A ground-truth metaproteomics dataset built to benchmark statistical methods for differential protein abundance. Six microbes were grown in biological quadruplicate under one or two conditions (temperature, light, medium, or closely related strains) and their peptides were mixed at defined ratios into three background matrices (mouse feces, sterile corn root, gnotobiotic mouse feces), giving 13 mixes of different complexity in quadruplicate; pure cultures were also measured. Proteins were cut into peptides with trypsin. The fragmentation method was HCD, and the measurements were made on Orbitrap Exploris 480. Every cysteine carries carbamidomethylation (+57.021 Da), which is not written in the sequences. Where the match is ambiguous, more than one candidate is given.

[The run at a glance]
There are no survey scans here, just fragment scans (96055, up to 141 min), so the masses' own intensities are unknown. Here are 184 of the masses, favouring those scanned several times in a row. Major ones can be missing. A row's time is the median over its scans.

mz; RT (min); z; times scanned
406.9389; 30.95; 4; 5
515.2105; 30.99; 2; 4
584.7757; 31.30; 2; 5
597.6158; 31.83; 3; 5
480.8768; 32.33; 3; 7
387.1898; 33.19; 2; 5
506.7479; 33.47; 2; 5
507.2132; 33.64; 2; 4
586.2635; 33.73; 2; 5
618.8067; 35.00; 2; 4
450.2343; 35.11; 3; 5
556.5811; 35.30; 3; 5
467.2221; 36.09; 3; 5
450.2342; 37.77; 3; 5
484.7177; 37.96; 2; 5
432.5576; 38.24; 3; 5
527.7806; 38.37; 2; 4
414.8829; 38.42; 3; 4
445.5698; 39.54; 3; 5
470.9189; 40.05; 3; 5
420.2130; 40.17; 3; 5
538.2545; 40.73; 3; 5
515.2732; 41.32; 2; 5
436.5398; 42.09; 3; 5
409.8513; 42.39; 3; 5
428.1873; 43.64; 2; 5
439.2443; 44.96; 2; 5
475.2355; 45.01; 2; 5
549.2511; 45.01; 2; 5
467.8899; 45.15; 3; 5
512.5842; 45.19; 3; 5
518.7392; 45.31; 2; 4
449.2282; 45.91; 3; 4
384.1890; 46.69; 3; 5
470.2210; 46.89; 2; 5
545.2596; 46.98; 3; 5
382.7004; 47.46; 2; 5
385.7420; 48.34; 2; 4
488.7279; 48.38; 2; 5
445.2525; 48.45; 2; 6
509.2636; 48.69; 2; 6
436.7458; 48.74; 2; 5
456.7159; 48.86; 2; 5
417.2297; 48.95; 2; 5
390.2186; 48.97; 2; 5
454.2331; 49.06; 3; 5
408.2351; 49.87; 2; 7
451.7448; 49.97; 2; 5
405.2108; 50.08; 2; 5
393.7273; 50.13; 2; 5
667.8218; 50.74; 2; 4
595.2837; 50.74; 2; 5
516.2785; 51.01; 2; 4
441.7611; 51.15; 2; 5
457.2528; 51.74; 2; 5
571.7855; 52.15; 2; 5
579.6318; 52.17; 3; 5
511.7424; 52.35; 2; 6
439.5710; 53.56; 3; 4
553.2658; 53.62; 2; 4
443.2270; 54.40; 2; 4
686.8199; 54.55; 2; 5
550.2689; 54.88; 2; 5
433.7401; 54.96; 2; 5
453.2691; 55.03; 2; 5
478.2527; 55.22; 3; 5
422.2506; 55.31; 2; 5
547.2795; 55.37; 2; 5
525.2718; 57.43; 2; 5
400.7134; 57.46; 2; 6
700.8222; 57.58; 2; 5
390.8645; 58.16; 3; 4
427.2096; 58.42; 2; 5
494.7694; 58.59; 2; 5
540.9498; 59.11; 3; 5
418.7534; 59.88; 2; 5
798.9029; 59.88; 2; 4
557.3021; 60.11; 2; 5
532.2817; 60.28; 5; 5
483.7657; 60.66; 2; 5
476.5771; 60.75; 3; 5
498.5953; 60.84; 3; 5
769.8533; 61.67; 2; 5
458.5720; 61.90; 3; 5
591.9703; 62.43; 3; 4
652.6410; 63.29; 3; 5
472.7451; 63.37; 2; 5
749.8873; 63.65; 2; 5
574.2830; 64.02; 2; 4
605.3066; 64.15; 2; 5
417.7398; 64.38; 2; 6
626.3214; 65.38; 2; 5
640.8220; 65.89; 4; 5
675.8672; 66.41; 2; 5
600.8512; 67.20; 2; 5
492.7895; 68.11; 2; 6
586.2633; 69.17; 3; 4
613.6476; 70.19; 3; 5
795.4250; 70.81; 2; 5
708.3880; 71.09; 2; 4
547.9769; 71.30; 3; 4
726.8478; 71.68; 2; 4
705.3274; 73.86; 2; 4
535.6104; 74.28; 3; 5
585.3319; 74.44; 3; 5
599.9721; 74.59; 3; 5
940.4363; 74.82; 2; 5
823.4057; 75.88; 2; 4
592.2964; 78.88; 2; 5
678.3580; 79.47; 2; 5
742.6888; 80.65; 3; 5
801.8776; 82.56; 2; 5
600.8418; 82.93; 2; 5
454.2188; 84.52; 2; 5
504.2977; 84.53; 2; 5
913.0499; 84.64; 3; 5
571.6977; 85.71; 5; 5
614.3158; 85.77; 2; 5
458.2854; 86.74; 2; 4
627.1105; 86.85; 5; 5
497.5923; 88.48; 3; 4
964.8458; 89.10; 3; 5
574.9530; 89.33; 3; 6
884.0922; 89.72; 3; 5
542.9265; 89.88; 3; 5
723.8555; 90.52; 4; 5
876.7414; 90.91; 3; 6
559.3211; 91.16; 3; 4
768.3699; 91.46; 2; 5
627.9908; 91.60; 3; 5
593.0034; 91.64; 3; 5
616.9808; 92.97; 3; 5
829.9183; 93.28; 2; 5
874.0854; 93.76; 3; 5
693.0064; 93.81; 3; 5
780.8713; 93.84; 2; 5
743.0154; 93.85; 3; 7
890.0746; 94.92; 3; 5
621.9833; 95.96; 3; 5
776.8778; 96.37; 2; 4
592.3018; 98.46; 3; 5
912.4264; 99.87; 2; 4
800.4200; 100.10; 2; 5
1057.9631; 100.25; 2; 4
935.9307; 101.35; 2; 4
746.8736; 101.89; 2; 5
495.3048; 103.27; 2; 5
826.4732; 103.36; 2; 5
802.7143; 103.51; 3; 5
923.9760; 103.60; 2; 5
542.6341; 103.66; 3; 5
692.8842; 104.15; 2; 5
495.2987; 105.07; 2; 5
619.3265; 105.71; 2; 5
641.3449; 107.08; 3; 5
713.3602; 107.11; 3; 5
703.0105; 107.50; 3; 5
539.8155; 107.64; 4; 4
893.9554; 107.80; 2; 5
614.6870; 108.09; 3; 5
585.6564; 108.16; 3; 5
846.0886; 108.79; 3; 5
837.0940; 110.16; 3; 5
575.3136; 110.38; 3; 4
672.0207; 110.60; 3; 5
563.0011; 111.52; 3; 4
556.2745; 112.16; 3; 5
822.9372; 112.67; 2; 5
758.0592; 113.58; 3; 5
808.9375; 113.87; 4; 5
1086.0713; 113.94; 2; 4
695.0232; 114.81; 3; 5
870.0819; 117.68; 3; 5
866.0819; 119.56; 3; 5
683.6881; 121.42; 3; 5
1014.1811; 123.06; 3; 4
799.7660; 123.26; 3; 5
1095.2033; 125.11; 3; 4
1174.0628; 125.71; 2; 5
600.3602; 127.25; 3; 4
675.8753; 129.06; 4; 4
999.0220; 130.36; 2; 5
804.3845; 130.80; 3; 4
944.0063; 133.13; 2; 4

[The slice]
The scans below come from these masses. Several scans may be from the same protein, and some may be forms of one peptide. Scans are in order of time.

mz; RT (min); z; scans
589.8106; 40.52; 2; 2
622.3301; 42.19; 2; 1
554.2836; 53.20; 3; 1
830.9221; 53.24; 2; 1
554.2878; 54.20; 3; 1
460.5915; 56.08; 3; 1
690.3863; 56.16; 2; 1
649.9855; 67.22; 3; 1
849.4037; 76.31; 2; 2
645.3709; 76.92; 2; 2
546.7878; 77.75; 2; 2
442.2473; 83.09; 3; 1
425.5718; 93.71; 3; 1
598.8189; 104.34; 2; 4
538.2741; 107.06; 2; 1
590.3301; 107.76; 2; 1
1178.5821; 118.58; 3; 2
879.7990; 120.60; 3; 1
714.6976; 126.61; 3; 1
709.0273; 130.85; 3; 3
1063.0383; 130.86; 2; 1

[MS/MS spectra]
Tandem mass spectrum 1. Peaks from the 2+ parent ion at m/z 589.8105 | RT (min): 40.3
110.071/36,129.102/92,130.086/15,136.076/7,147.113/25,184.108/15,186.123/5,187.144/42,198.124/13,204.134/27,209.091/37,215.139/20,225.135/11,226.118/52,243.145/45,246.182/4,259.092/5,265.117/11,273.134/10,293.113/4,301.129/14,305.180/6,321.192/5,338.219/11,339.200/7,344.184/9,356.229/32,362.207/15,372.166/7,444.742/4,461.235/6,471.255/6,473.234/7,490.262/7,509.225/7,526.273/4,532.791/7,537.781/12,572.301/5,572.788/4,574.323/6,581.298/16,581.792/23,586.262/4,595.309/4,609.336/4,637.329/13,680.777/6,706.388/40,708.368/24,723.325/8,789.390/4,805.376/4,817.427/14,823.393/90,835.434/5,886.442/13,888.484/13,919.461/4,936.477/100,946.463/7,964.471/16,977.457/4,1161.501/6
Fragment assignments: 147.113: y1, 204.134: y2, 305.180: y3, 490.262: y5, 637.329: y6, 708.368: y7, 823.393: y8, 936.477: y9, 532.791: y10^2, 243.145: b2, 356.229: b3, 471.255: b4, 817.427: b7, 129.102: y1-18, 130.086: y1-17, 186.123: y2-18, 473.234: y5-17, 805.376: y8-18, 225.135: b2-18, 226.118: b2-17, 338.219: b3-18, 339.200: b3-17, 581.298: precursor-17^2
Rank 1: NKIDAFQGTGK (prob. 99%)
Probably co-isolated: TLEEPPEHVK, charge 2, m/z 589.80; its peaks: 215.139: b2, 246.182: y2, 344.184: b3, 609.336: y5, 706.388: y6, 835.434: y7, 964.471: y8

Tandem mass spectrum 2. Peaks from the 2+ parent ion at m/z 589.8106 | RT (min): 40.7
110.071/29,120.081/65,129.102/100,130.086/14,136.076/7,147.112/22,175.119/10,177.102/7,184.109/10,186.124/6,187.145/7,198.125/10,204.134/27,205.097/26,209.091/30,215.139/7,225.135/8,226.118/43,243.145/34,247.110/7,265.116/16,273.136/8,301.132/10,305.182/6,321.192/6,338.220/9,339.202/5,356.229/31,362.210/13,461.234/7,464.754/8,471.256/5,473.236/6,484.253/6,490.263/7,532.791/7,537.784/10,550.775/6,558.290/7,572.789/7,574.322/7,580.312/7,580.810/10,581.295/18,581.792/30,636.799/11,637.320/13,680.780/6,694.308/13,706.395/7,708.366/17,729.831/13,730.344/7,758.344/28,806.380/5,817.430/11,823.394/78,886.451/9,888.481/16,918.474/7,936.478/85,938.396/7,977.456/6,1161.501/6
Same precursor as scan 1 and at about the same time. Shared peaks include scan 1's y1, y2, y3, y5, y7, y8, y9 and y10^2.
Fragment assignments: 147.112: y1, 204.134: y2, 305.182: y3, 490.263: y5, 708.366: y7, 823.394: y8, 936.478: y9, 532.791: y10^2, 243.145: b2, 356.229: b3, 471.256: b4, 129.102: y1-18, 130.086: y1-17, 186.124: y2-18, 473.236: y5-17, 918.474: y9-18, 225.135: b2-18, 226.118: b2-17, 338.220: b3-18, 339.202: b3-17, 580.810: precursor-18^2, 581.295: precursor-17^2, 120.081: imm F
Rank 1: NKIDAFQGTGK (prob. 99%)
Probably co-isolated: EYADKLAADGK, charge 2, m/z 590.79; its peaks: 461.234: y5, 574.322: y6, 888.481: y9, 977.456: b9

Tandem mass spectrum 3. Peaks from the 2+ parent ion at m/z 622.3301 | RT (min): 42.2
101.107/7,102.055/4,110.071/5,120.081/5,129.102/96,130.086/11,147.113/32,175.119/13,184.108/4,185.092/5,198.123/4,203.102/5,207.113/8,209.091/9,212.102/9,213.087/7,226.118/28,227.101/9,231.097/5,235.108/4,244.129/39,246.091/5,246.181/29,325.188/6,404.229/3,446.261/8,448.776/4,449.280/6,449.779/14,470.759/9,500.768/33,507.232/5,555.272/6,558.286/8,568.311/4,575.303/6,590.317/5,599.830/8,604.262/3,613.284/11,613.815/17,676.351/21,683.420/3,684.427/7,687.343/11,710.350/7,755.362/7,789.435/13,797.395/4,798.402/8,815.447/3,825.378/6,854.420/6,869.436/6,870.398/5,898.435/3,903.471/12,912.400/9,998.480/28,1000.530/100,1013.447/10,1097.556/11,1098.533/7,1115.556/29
Fragment assignments: 147.113: y1, 246.181: y2, 446.261: y4, 575.303: y5, 676.351: y6, 789.435: y7, 903.471: y8, 1000.530: y9, 500.768: y9^2, 1115.556: y10, 558.286: y10^2, 244.129: b2, 568.311: b5, 798.402: b7, 869.436: b8, 998.480: b9, 1097.556: b10, 129.102: y1-18, 130.086: y1-17, 1098.533: y10-17, 226.118: b2-18, 227.101: b2-17, 101.107: a1, 613.815: precursor-17^2, 184.108: internal PN-28, 185.092: internal DP-28, 203.102: internal TE-28, 212.102: internal PN, 213.087: internal DP, 231.097: internal TE, 325.188: internal PNL, 102.055: imm E
Rank 1: KDPNLTEAEVK (prob. 99%)

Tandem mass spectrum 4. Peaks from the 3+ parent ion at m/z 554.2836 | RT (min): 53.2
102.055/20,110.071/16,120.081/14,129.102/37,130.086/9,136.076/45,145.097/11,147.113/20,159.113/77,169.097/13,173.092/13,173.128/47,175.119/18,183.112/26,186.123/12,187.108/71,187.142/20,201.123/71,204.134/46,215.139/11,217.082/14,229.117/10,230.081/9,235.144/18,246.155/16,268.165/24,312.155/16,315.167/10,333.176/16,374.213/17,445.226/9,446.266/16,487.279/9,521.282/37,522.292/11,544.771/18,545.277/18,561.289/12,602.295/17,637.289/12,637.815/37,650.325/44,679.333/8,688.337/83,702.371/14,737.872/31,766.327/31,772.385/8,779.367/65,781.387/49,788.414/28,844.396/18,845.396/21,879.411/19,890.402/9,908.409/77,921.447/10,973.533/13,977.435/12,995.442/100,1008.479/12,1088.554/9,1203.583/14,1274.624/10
Fragment assignments: 147.113: y1, 204.134: y2, 333.176: y3, 561.289: y5, 788.414: y7, 973.533: y9, 1088.554: y10, 1203.583: y11, 602.295: y11^2, 1274.624: y12, 637.815: y12^2, 688.337: y13^2, 737.872: y14^2, 781.387: y15^2, 187.108: b2, 129.102: y1-18, 130.086: y1-17, 186.123: y2-18, 315.167: y3-18, 679.333: y13-18^2, 772.385: y15-18^2, 169.097: b2-18, 268.165: b3-18, 159.113: a2, 102.055: imm E
Rank 1: VSVTADDGKVQDIEGK (prob. 99%)
Probably co-isolated: LSEEEFQAR, charge 2, m/z 554.77; its peaks: 175.119: y1, 201.123: b2, 246.155: y2, 374.213: y3, 521.282: y4, 650.325: y5, 779.367: y6, 908.409: y7, 995.442: y8

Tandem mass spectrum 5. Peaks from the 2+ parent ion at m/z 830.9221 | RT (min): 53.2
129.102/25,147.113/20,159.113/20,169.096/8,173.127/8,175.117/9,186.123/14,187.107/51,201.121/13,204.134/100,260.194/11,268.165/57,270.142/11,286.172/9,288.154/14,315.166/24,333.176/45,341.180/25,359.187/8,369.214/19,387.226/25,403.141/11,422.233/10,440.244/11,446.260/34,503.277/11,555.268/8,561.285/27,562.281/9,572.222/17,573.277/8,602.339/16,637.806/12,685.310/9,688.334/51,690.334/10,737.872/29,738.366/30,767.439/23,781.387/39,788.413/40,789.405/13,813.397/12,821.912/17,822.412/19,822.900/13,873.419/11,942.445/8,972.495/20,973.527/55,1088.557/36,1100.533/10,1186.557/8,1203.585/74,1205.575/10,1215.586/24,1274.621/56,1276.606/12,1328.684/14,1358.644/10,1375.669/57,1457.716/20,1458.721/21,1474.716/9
Same neutral mass as scan 4, at another charge and at about the same time. Recurring here: that scan's y9, y10, y11, y12, y12^2, y13^2, y14^2 and y15^2.
Fragment assignments: 147.113: y1, 204.134: y2, 333.176: y3, 446.260: y4, 561.285: y5, 788.413: y7, 973.527: y9, 1088.557: y10, 1203.585: y11, 1274.621: y12, 637.806: y12^2, 1375.669: y13, 688.334: y13^2, 1474.716: y14, 737.872: y14^2, 781.387: y15^2, 187.107: b2, 286.172: b3, 387.226: b4, 573.277: b6, 873.419: b9, 972.495: b10, 1215.586: b12, 1328.684: b13, 1457.716: b14, 129.102: y1-18, 186.123: y2-18, 315.166: y3-18, 1186.557: y11-17, 1358.644: y13-17, 169.096: b2-18, 268.165: b3-18, 369.214: b4-18, 440.244: b5-18, 555.268: b6-18, 159.113: a2, 821.912: precursor-18^2, 822.412: precursor-17^2, 173.127: internal VT-28, 201.121: internal VT, 270.142: internal SVT-18, 288.154: internal SVT, 1458.721: b14 13C
Rank 1: VSVTADDGKVQDIEGK (prob. 99%)

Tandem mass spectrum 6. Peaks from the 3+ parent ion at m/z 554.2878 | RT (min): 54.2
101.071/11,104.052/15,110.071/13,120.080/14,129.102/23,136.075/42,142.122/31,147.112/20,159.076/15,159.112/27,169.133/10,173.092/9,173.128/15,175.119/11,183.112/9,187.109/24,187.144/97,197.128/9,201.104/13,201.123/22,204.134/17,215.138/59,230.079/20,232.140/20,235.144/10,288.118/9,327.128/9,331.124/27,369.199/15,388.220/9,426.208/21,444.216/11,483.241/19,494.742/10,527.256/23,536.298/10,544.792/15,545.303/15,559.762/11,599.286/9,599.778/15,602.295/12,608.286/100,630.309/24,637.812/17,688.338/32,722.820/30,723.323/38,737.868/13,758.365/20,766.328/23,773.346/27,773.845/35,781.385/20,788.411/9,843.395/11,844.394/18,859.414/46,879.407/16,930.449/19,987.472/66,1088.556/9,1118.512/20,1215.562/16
Same neutral mass as scan 5, at another charge. The peaks in common include scan 5's y1, y2, y7, y10, y12^2, y13^2, y14^2 and y15^2.
Fragment assignments: 147.112: y1, 204.134: y2, 788.411: y7, 1088.556: y10, 602.295: y11^2, 637.812: y12^2, 688.338: y13^2, 737.868: y14^2, 781.385: y15^2, 187.109: b2, 608.286: b12^2, 129.102: y1-18, 599.286: b12-18^2, 599.778: b12-17^2, 159.112: a2, 288.118: internal TAD, 101.071: imm Q
Rank 1: VSVTADDGKVQDIEGK (prob. 90%)

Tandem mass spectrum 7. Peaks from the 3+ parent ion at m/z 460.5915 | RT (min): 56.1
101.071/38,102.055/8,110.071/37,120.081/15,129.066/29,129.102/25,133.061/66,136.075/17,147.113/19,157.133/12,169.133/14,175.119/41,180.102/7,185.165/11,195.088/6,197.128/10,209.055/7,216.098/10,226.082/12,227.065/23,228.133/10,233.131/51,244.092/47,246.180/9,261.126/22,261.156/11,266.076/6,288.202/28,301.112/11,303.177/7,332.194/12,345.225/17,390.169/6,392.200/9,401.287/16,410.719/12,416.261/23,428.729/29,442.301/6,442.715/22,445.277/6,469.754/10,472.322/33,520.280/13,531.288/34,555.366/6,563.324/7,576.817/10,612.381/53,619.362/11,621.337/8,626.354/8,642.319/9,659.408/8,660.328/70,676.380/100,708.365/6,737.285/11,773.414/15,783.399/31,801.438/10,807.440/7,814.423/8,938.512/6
Fragment assignments: 147.113: y1, 261.156: y2, 332.194: y3, 445.277: y4, 801.438: y7, 938.512: y8, 469.754: y8^2, 520.280: y9^2, 576.817: y10^2, 626.354: y11^2, 129.066: b2, 228.133: b3, 708.365: b7, 129.102: y1-18, 101.071: a2, 102.055: imm E, 110.071: imm H
Rank 1: GAVLTHENLLANK (prob. 99%)
Probably co-isolated: DQGM[Oxidation]AILR, charge 2, m/z 460.23; its peaks: 175.119: y1, 244.092: b2, 288.202: y2, 301.112: b3, 401.287: y3, 472.322: y4, 619.362: y5, 676.380: y6

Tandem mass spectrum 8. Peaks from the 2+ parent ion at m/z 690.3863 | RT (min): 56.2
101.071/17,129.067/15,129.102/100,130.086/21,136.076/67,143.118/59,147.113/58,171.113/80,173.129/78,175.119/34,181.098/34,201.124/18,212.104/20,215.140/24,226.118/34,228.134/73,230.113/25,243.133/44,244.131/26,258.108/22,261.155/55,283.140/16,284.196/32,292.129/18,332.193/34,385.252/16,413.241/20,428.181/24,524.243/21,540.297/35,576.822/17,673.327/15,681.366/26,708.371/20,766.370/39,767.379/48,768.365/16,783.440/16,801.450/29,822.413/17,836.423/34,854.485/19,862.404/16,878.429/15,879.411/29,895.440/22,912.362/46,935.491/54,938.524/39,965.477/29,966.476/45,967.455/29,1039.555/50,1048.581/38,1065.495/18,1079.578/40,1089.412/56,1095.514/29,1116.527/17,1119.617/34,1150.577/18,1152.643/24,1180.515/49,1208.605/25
The same neutral mass as scan 7, in a different charge state and at about the same time. The peaks in common include that scan's b3, b7, y1, y2, y3, y7, y8 and y10^2.
Fragment assignments: 147.113: y1, 261.155: y2, 332.193: y3, 801.450: y7, 938.524: y8, 1039.555: y9, 1152.643: y10, 576.822: y10^2, 129.067: b2, 228.134: b3, 708.371: b7, 822.413: b8, 935.491: b9, 1048.581: b10, 1119.617: b11, 129.102: y1-18, 130.086: y1-17, 244.131: y2-17, 783.440: y7-18, 101.071: a2, 284.196: internal AVL
Rank 1: GAVLTHENLLANK (prob. 99%)

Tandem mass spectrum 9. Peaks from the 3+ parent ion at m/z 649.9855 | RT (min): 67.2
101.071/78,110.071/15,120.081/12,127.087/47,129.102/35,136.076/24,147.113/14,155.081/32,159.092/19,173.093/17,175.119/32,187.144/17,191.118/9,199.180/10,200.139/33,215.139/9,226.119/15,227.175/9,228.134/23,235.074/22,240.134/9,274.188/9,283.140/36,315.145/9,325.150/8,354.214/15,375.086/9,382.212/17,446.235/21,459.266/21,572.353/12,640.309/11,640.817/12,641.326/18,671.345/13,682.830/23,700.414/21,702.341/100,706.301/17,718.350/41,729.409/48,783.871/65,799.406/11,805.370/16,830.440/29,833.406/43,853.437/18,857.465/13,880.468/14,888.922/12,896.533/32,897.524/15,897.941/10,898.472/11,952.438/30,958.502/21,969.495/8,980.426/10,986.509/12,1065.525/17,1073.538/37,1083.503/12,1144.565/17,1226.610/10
Fragment assignments: 175.119: y1, 702.341: y6, 830.440: y7, 958.502: y8, 1144.565: y9, 682.830: y11^2, 718.350: y12^2, 783.871: y13^2, 833.406: y14^2, 155.081: b2, 283.140: b3, 382.212: b4, 888.922: y15-17^2, 127.087: a2, 354.214: a4, 101.071: imm Q, 136.076: imm Y, 159.092: imm W
Rank 1: GPQVMAGYWQKPEETAR (prob. 99%)
Probably co-isolated: ATDNPVQLGGGIR, charge 2, m/z 649.35; its peaks: 173.093: b2, 459.266: y5, 572.353: y6, 700.414: y7, 896.533: y9

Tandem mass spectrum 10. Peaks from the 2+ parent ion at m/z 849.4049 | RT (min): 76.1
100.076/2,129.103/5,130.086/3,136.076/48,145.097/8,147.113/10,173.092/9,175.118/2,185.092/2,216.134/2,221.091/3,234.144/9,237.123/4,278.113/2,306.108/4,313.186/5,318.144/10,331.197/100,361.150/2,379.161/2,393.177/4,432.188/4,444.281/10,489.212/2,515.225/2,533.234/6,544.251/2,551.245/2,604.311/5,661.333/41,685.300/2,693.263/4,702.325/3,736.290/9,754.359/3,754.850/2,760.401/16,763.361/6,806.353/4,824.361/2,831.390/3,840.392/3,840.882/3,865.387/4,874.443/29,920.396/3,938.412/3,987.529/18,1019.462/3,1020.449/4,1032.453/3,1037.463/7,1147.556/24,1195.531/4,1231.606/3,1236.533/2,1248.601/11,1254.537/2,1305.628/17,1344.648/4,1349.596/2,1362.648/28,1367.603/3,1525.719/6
Fragment assignments: 147.113: y1, 234.144: y2, 331.197: y3, 444.281: y4, 604.311: y5, 661.333: y6, 760.401: y7, 874.443: y8, 987.529: y9, 1147.556: y10, 1248.601: y11, 1305.628: y12, 1362.648: y13, 1525.719: y14, 763.361: y14^2, 173.092: b2, 393.177: b4, 551.245: b6, 824.361: b8, 1037.463: b10, 1367.603: b13, 129.103: y1-18, 130.086: y1-17, 216.134: y2-18, 313.186: y3-18, 1344.648: y13-18, 754.359: y14-18^2, 754.850: y14-17^2, 318.144: b3-18, 432.188: b5-18, 533.234: b6-18, 693.263: b7-18, 806.353: b8-18, 920.396: b9-18, 1019.462: b10-18, 1020.449: b10-17, 1349.596: b13-18, 145.097: a2, 840.392: precursor-18^2, 840.882: precursor-17^2, 185.092: internal PS, 221.091: internal YG, 278.113: internal YGG, 379.161: internal TYGG, 489.212: internal TCLN, 136.076: imm Y
Rank 1: ATYGGTCLNVGCIPSK (prob. 99%)

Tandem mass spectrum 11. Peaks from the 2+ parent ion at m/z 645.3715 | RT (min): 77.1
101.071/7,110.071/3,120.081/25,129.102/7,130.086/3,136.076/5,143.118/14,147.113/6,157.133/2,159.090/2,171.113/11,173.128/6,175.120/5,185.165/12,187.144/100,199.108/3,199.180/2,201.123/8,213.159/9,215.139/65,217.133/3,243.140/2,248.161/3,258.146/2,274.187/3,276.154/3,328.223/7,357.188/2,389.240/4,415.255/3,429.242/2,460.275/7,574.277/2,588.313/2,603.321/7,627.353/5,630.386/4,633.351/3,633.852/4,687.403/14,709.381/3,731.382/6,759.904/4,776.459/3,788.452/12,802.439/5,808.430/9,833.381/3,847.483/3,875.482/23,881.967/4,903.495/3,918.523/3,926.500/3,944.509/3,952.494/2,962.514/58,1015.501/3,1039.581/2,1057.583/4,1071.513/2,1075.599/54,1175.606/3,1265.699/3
Fragment assignments: 147.113: y1, 276.154: y2, 389.240: y3, 460.275: y4, 630.386: y6, 687.403: y7, 788.452: y8, 875.482: y9, 962.514: y10, 1075.599: y11, 215.139: b2, 328.223: b3, 415.255: b4, 129.102: y1-18, 130.086: y1-17, 258.146: y2-18, 429.242: y9-18^2, 944.509: y10-18, 1057.583: y11-18, 187.144: a2, 143.118: internal GI-28, 171.113: internal GI, 173.128: internal IS-28, 201.123: internal IS
Rank 1: TIISSTGGIALEK (prob. 99%)

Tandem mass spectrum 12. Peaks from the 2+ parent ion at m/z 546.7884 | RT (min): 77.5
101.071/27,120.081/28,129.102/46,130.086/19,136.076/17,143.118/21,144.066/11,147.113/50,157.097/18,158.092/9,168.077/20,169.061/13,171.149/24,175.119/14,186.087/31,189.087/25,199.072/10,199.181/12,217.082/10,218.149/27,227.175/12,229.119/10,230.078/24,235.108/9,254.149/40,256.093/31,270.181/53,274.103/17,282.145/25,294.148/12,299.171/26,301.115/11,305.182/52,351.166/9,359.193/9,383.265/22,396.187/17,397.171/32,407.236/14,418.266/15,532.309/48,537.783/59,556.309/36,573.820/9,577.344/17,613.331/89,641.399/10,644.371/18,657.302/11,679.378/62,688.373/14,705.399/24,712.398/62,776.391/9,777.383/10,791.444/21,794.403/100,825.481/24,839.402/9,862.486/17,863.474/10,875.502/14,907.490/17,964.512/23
Fragment assignments: 147.113: y1, 218.149: y2, 305.182: y3, 418.266: y4, 532.309: y5, 679.378: y6, 794.403: y7, 907.490: y8, 964.512: y9, 186.087: b2, 299.171: b3, 129.102: y1-18, 130.086: y1-17, 776.391: y7-18, 777.383: y7-17, 168.077: b2-18, 169.061: b2-17, 282.145: b3-17, 396.187: b4-18, 397.171: b4-17, 657.302: b6-18, 101.071: a1, 158.092: a2, 537.783: precursor-18^2, 229.119: internal ID, 120.081: imm F
Rank 1: QGIDFNLSAK (prob. 99%)

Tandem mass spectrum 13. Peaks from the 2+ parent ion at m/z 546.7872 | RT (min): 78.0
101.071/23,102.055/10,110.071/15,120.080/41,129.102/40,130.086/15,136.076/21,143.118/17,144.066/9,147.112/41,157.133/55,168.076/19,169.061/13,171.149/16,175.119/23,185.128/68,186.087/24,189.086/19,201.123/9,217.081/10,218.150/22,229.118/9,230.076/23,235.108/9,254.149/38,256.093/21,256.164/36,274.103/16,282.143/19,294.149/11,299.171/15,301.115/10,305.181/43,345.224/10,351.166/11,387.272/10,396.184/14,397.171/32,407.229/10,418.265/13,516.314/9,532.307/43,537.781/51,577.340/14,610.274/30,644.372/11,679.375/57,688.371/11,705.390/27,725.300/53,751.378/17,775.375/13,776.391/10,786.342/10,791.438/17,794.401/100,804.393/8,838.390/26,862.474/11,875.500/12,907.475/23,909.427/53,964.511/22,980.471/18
Same precursor as scan 12 and at about the same time. Recurring here: that scan's y1, y2, y3, y4, y5, y6, y7 and y9.
Fragment assignments: 147.112: y1, 218.150: y2, 305.181: y3, 418.265: y4, 532.307: y5, 679.375: y6, 794.401: y7, 964.511: y9, 186.087: b2, 299.171: b3, 129.102: y1-18, 130.086: y1-17, 201.123: y2-17, 776.391: y7-18, 168.076: b2-18, 169.061: b2-17, 282.143: b3-17, 396.184: b4-18, 397.171: b4-17, 101.071: a1, 537.781: precursor-18^2, 229.118: internal ID, 120.080: imm F
Rank 1: QGIDFNLSAK (prob. 99%)
Probably co-isolated: DTGIQAVLM[Oxidation]K, charge 2, m/z 546.30; its peaks: 217.081: b2, 274.103: b3, 294.149: y2, 407.229: y3, 577.340: y5, 705.390: y6, 875.500: y8

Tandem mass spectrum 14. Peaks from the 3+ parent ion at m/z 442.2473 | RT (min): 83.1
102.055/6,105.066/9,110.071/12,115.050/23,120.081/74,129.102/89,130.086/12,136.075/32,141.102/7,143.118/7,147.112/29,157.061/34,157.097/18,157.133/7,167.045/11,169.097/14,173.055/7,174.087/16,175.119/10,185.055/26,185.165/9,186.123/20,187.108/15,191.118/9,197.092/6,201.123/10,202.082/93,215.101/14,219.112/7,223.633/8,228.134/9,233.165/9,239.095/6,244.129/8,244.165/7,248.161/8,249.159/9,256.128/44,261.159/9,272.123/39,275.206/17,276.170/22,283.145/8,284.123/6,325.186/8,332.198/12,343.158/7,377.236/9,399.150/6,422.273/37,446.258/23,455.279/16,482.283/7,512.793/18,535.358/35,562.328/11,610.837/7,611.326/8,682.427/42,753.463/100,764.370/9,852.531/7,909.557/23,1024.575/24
Fragment assignments: 147.112: y1, 275.206: y2, 422.273: y3, 535.358: y4, 682.427: y5, 753.463: y6, 377.236: y6^2, 852.531: y7, 909.557: y8, 455.279: y8^2, 1024.575: y9, 512.793: y9^2, 562.328: y10^2, 202.082: b2, 129.102: y1-18, 130.086: y1-17, 610.837: y11-17^2, 185.055: b2-17, 284.123: b3-17, 399.150: b4-17, 174.087: a2, 157.097: internal GV, 173.055: internal DG, 187.108: internal VD-28, 191.118: internal AF-28, 215.101: internal VD, 219.112: internal AF, 228.134: internal GVA, 233.165: internal FL-28, 261.159: internal FL, 272.123: internal VDG, 276.170: internal FK, 332.198: internal AFL, 343.158: internal DGVA, 120.081: imm F
Rank 1: SNVDGVAFLFKK (prob. 99%)

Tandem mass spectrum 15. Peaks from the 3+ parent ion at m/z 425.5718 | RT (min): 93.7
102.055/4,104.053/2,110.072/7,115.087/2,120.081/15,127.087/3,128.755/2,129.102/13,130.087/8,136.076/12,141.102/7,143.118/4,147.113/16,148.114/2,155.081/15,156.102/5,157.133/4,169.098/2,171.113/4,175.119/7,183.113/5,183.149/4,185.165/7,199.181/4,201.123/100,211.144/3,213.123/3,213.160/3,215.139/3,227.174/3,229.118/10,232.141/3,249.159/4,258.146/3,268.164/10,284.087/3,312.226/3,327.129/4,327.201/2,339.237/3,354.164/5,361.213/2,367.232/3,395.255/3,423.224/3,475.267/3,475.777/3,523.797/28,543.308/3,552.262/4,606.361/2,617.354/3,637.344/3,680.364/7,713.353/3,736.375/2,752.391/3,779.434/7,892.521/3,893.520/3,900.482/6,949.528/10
Fragment assignments: 147.113: y1, 423.224: y3, 552.262: y4, 680.364: y5, 779.434: y6, 892.521: y7, 949.528: y8, 475.267: y8^2, 523.797: y9^2, 229.118: b2, 129.102: y1-18, 130.087: y1-17, 258.146: y2-18, 201.123: a2, 127.087: internal PG-28, 143.118: internal GL-28, 155.081: internal PG, 171.113: internal GL, 183.149: internal IP-28, 185.165: internal LV-28, 211.144: internal IP, 213.160: internal LV, 268.164: internal IPG, 367.232: internal PGLV, 102.055: imm E, 120.081: imm F, 148.114: y1 13C, 893.520: y7 13C
Rank 1: DIPGLVKEFEK (prob. 99%)

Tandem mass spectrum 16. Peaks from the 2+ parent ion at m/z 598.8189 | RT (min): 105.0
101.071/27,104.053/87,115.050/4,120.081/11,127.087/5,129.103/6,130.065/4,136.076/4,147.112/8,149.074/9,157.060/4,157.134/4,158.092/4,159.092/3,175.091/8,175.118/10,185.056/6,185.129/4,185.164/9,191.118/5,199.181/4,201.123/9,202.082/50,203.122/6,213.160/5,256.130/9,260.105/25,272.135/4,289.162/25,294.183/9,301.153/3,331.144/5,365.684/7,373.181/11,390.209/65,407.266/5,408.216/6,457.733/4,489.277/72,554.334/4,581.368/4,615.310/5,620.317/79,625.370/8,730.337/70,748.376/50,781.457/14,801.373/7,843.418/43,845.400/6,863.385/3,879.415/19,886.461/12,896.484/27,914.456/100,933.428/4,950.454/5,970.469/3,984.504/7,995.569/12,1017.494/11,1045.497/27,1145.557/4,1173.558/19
Relative to scan 14, the neutral mass is about 128.10 Da lighter. The peaks in common include that scan's b2 and y1. Moved by the same mass: scan 14's y3 to 294.183 (y2 here), y4 to 407.266 (y3 here), y5 to 554.334 (y4 here), y6 to 625.370 (y5 here), y8 to 781.457 (y7 here).
Fragment assignments: 147.112: y1, 294.183: y2, 407.266: y3, 554.334: y4, 625.370: y5, 781.457: y7, 896.484: y8, 995.569: y9, 202.082: b2, 301.153: b3, 129.103: y1-18, 489.277: y9-18^2, 185.056: b2-17, 120.081: imm F
Rank 1: SNVDGVAFLFK (prob. 99%)
Probably co-isolated: SERLEDIAMQMVTGGR, charge 3, m/z 598.29; its peaks: 175.118: y1, 289.162: y3, 373.181: b3, 390.209: y4, 615.310: b5, 620.317: y6, 730.337: b6, 748.376: y7, 843.418: b7, 879.415: y8, 914.456: b8, 950.454: y9, 1045.497: b9, 1173.558: b10

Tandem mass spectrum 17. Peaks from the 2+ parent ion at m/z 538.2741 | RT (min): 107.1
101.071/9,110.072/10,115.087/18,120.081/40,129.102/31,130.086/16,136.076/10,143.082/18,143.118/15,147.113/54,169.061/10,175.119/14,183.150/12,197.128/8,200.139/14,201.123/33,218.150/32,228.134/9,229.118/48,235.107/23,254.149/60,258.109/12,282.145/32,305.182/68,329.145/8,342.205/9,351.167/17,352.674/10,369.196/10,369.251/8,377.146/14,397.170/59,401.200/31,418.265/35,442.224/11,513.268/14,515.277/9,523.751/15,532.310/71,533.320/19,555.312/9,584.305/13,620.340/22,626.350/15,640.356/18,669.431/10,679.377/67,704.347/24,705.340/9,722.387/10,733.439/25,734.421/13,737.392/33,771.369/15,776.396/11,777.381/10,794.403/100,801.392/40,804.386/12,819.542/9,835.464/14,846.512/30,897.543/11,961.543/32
Relative to scan 13, the neutral mass is about 17.03 Da lighter. Recurring here: that scan's y1, y2, y3, y4, y5, y6 and y7. Shifted by that mass: that scan's b2 to 169.061, b3 to 282.145.
Fragment assignments: 147.113: y1, 218.150: y2, 305.182: y3, 418.265: y4, 532.310: y5, 679.377: y6, 794.403: y7, 169.061: b2, 282.145: b3, 397.170: b4, 771.369: b7, 129.102: y1-18, 130.086: y1-17, 200.139: y2-18, 201.123: y2-17, 515.277: y5-17, 776.396: y7-18, 777.381: y7-17, 254.149: a3, 228.134: internal NL, 229.118: internal ID, 377.146: internal DFN, 101.071: imm Q, 120.081: imm F
Rank 1: [Gln->pyro-Glu]-QGIDFNLSAK (prob. 99%)
Probably co-isolated: AADAALLALPPVDAM[Oxidation]R, charge 3, m/z 537.62; its peaks: 143.082: b2, 175.119: y1, 258.109: b3, 329.145: b4, 513.268: b6, 626.350: b7, 801.392: y7

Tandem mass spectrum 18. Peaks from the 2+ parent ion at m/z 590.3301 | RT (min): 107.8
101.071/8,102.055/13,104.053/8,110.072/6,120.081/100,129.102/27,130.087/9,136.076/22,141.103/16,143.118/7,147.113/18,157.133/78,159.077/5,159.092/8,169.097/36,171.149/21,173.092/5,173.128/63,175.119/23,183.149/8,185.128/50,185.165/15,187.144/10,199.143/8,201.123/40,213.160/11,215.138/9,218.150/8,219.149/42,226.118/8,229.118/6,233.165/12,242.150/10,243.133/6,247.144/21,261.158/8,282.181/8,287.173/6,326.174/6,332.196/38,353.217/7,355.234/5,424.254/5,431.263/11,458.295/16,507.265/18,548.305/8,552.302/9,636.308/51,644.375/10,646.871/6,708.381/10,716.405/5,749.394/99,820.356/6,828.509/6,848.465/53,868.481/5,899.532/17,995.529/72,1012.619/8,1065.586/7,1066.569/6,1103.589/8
Fragment assignments: 175.119: y1, 507.265: y4, 636.308: y5, 749.394: y6, 848.465: y7, 995.529: y8, 185.128: b2, 332.196: b3, 431.263: b4, 157.133: a2, 185.165: internal VL-28, 213.160: internal VL, 215.138: internal LE-28, 219.149: internal FV-28, 233.165: internal IF-28, 243.133: internal LE, 247.144: internal FV, 261.158: internal IF, 102.055: imm E, 120.081: imm F
Rank 1: AIFVLENFAR (prob. 99%)

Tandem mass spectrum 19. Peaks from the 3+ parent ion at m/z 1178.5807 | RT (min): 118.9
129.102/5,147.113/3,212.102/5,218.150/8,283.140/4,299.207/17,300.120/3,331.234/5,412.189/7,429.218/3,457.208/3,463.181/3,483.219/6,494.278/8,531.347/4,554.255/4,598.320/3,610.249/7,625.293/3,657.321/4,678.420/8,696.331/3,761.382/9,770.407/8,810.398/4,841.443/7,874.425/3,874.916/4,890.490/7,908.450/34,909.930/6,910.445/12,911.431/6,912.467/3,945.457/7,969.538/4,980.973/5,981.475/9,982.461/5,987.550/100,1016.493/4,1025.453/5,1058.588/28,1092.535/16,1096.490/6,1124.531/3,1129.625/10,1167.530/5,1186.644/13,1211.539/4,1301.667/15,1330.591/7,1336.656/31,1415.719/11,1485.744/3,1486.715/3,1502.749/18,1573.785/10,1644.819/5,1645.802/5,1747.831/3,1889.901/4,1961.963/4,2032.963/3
Fragment assignments: no assignments
Rank 1: no confident match

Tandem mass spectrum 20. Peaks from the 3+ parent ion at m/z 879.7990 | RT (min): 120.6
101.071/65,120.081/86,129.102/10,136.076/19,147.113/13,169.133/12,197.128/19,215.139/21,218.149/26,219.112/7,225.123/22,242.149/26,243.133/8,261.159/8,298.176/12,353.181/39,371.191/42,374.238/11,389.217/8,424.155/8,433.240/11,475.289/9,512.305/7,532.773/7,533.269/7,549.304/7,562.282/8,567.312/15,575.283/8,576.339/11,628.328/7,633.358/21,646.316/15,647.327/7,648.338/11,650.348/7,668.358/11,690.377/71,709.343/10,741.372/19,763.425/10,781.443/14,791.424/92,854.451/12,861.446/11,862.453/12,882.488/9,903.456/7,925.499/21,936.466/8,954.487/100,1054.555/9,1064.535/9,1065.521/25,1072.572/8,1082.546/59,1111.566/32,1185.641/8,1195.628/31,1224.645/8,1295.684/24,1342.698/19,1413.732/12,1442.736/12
Fragment assignments: 147.113: y1, 218.149: y2, 374.238: y4, 475.289: y5, 576.339: y6, 633.358: y7, 690.377: y8, 791.424: y9, 954.487: y10, 1082.546: y11, 1195.628: y12, 1342.698: y13, 1413.732: y14, 243.133: b2, 371.191: b3, 567.312: b5, 668.358: b6, 781.443: b7, 882.488: b8, 1111.566: b11, 1224.645: b12, 1295.684: b13, 129.102: y1-18, 1064.535: y11-18, 1065.521: y11-17, 532.773: y11-18^2, 533.269: y11-17^2, 225.123: b2-18, 353.181: b3-18, 549.304: b5-18, 650.348: b6-18, 215.139: a2, 169.133: internal PV-28, 197.128: internal PV, 219.112: internal AF, 242.149: internal LQ, 261.159: internal FL, 298.176: internal PVT, 389.217: internal FLQ, 512.305: internal PVTLT, 101.071: imm Q, 120.081: imm F, 136.076: imm Y
Rank 1: ELQPVTLTGGDIAFLQYTGGTTGVAK (prob. 80%); else ELQPVTLASGDIAFLQYTGGTTGVAK (prob. 15%)
Different peptides fit this precursor.

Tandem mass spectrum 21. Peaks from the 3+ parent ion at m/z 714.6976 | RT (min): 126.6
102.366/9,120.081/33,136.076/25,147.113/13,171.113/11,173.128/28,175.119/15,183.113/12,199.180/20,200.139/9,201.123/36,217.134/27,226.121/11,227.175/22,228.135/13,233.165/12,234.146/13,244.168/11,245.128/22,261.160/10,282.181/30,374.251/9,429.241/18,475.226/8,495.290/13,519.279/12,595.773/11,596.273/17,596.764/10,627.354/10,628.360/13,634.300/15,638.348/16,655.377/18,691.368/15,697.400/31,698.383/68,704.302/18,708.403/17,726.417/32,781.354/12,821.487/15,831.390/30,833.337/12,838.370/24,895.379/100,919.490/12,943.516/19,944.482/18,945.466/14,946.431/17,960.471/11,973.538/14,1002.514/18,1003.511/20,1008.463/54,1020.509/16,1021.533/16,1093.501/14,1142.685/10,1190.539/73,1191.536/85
Fragment assignments: 147.113: y1, 234.146: y2, 519.279: y5, 634.300: y6, 781.354: y7, 838.370: y8, 895.379: y9, 1008.463: y10, 201.123: b2, 691.368: b6, 919.490: b8, 1020.509: b9, 831.390: y9-64, 183.113: b2-18, 282.181: b3-18, 1002.514: b9-18, 173.128: a2, 228.135: internal LGG, 136.076: imm Y, 1003.511: b9-18 13C
Rank 1: VTVVEYLDTILGGM[Oxidation]DGEVSK selected as M+1 (prob. 99%)

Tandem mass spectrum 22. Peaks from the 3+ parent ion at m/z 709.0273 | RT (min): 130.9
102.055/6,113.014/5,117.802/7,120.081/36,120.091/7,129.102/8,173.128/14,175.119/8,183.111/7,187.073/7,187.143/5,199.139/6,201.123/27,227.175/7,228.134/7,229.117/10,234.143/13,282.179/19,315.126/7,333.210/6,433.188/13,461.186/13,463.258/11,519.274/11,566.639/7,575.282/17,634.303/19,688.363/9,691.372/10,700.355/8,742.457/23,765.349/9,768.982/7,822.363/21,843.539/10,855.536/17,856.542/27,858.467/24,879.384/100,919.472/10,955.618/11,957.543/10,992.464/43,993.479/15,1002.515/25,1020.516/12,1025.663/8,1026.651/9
Fragment assignments: 234.143: y2, 333.210: y3, 519.274: y5, 634.303: y6, 765.349: y7, 822.363: y8, 879.384: y9, 992.464: y10, 201.123: b2, 691.372: b6, 919.472: b8, 1020.516: b9, 129.102: y1-18, 183.111: b2-18, 282.179: b3-18, 1002.515: b9-18, 173.128: a2, 227.175: internal IL, 228.134: internal LGG, 229.117: internal VE, 102.055: imm E
Rank 1: VTVVEYLDTILGGMDGEVSK (prob. 99%)

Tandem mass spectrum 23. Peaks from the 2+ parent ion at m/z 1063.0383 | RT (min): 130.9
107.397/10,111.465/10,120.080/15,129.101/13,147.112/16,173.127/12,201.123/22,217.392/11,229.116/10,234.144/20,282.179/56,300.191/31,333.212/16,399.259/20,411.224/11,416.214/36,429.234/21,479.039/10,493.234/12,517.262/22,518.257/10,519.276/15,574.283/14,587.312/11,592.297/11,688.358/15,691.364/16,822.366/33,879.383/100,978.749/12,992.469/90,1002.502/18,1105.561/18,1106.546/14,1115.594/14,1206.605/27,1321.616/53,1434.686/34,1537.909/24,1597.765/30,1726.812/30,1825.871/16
The same neutral mass as scan 22, in a different charge state and at about the same time. Recurring here: that scan's b2, b6, y2, y3, y5, y8, y9 and y10.
Fragment assignments: 147.112: y1, 234.144: y2, 333.212: y3, 519.276: y5, 822.366: y8, 879.383: y9, 992.469: y10, 1105.561: y11, 1206.605: y12, 1321.616: y13, 1597.765: y15, 1726.812: y16, 1825.871: y17, 201.123: b2, 300.191: b3, 399.259: b4, 691.364: b6, 129.101: y1-18, 282.179: b3-18, 1002.502: b9-18, 1115.594: b10-18, 173.127: a2, 229.116: internal VE, 429.234: internal TVVE
Rank 1: VTVVEYLDTILGGMDGEVSK (prob. 99%)

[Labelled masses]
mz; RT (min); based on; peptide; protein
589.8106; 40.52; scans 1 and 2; NKIDAFQGTGK; lpdA
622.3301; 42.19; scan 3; KDPNLTEAEVK; fadD
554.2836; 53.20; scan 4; VSVTADDGKVQDIEGK; lpdA
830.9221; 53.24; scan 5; VSVTADDGKVQDIEGK; lpdA
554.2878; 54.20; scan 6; VSVTADDGKVQDIEGK; lpdA
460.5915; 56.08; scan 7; GAVLTHENLLANK; fadD
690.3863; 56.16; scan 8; GAVLTHENLLANK; fadD
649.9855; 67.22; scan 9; GPQVMAGYWQKPEETAR; fadD
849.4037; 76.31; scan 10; ATYGGTCLNVGCIPSK; lpdA
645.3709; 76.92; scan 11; TIISSTGGIALEK; lpdA
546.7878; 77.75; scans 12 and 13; QGIDFNLSAK; lpdA
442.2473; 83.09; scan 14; SNVDGVAFLFKK; lpdA
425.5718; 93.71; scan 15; DIPGLVKEFEK; fadD
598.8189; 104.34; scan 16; SNVDGVAFLFK; lpdA
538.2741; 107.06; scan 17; [Gln->pyro-Glu]-QGIDFNLSAK; lpdA
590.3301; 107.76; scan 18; AIFVLENFAR; fadD
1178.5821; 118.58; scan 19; not assigned; -
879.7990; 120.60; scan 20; ELQPVTLTGGDIAFLQYTGGTTGVAK (uncertain); fadD, if the peptide is right
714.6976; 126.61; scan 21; VTVVEYLDTILGGM[Oxidation]DGEVSK selected as M+1; lpdA
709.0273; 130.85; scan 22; VTVVEYLDTILGGMDGEVSK; lpdA
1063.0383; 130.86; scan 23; VTVVEYLDTILGGMDGEVSK; lpdA

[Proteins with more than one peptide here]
- Scans 1, 2, 4, 5, 6, 10, 11, 12, 13, 14, 16, 17, 21, 22 and 23: 8 peptides of Dihydrolipoyl dehydrogenase (lpdA, Q1MAX0, Rhizobium johnstonii). These scans cover residues 35-50, 93-115, 122-137, 161-173, 201-220 and 229-238 of its 468 residues.
- Scans 3, 7, 8, 9, 15 and 18: 5 peptides of Long-chain-fatty-acid--CoA ligase (fadD, Q1MM05, Rhizobium johnstonii). These scans cover residues 135-144, 233-245, 301-311, 425-441 and 519-529 of its 566 residues. Scan 20 may belong here too.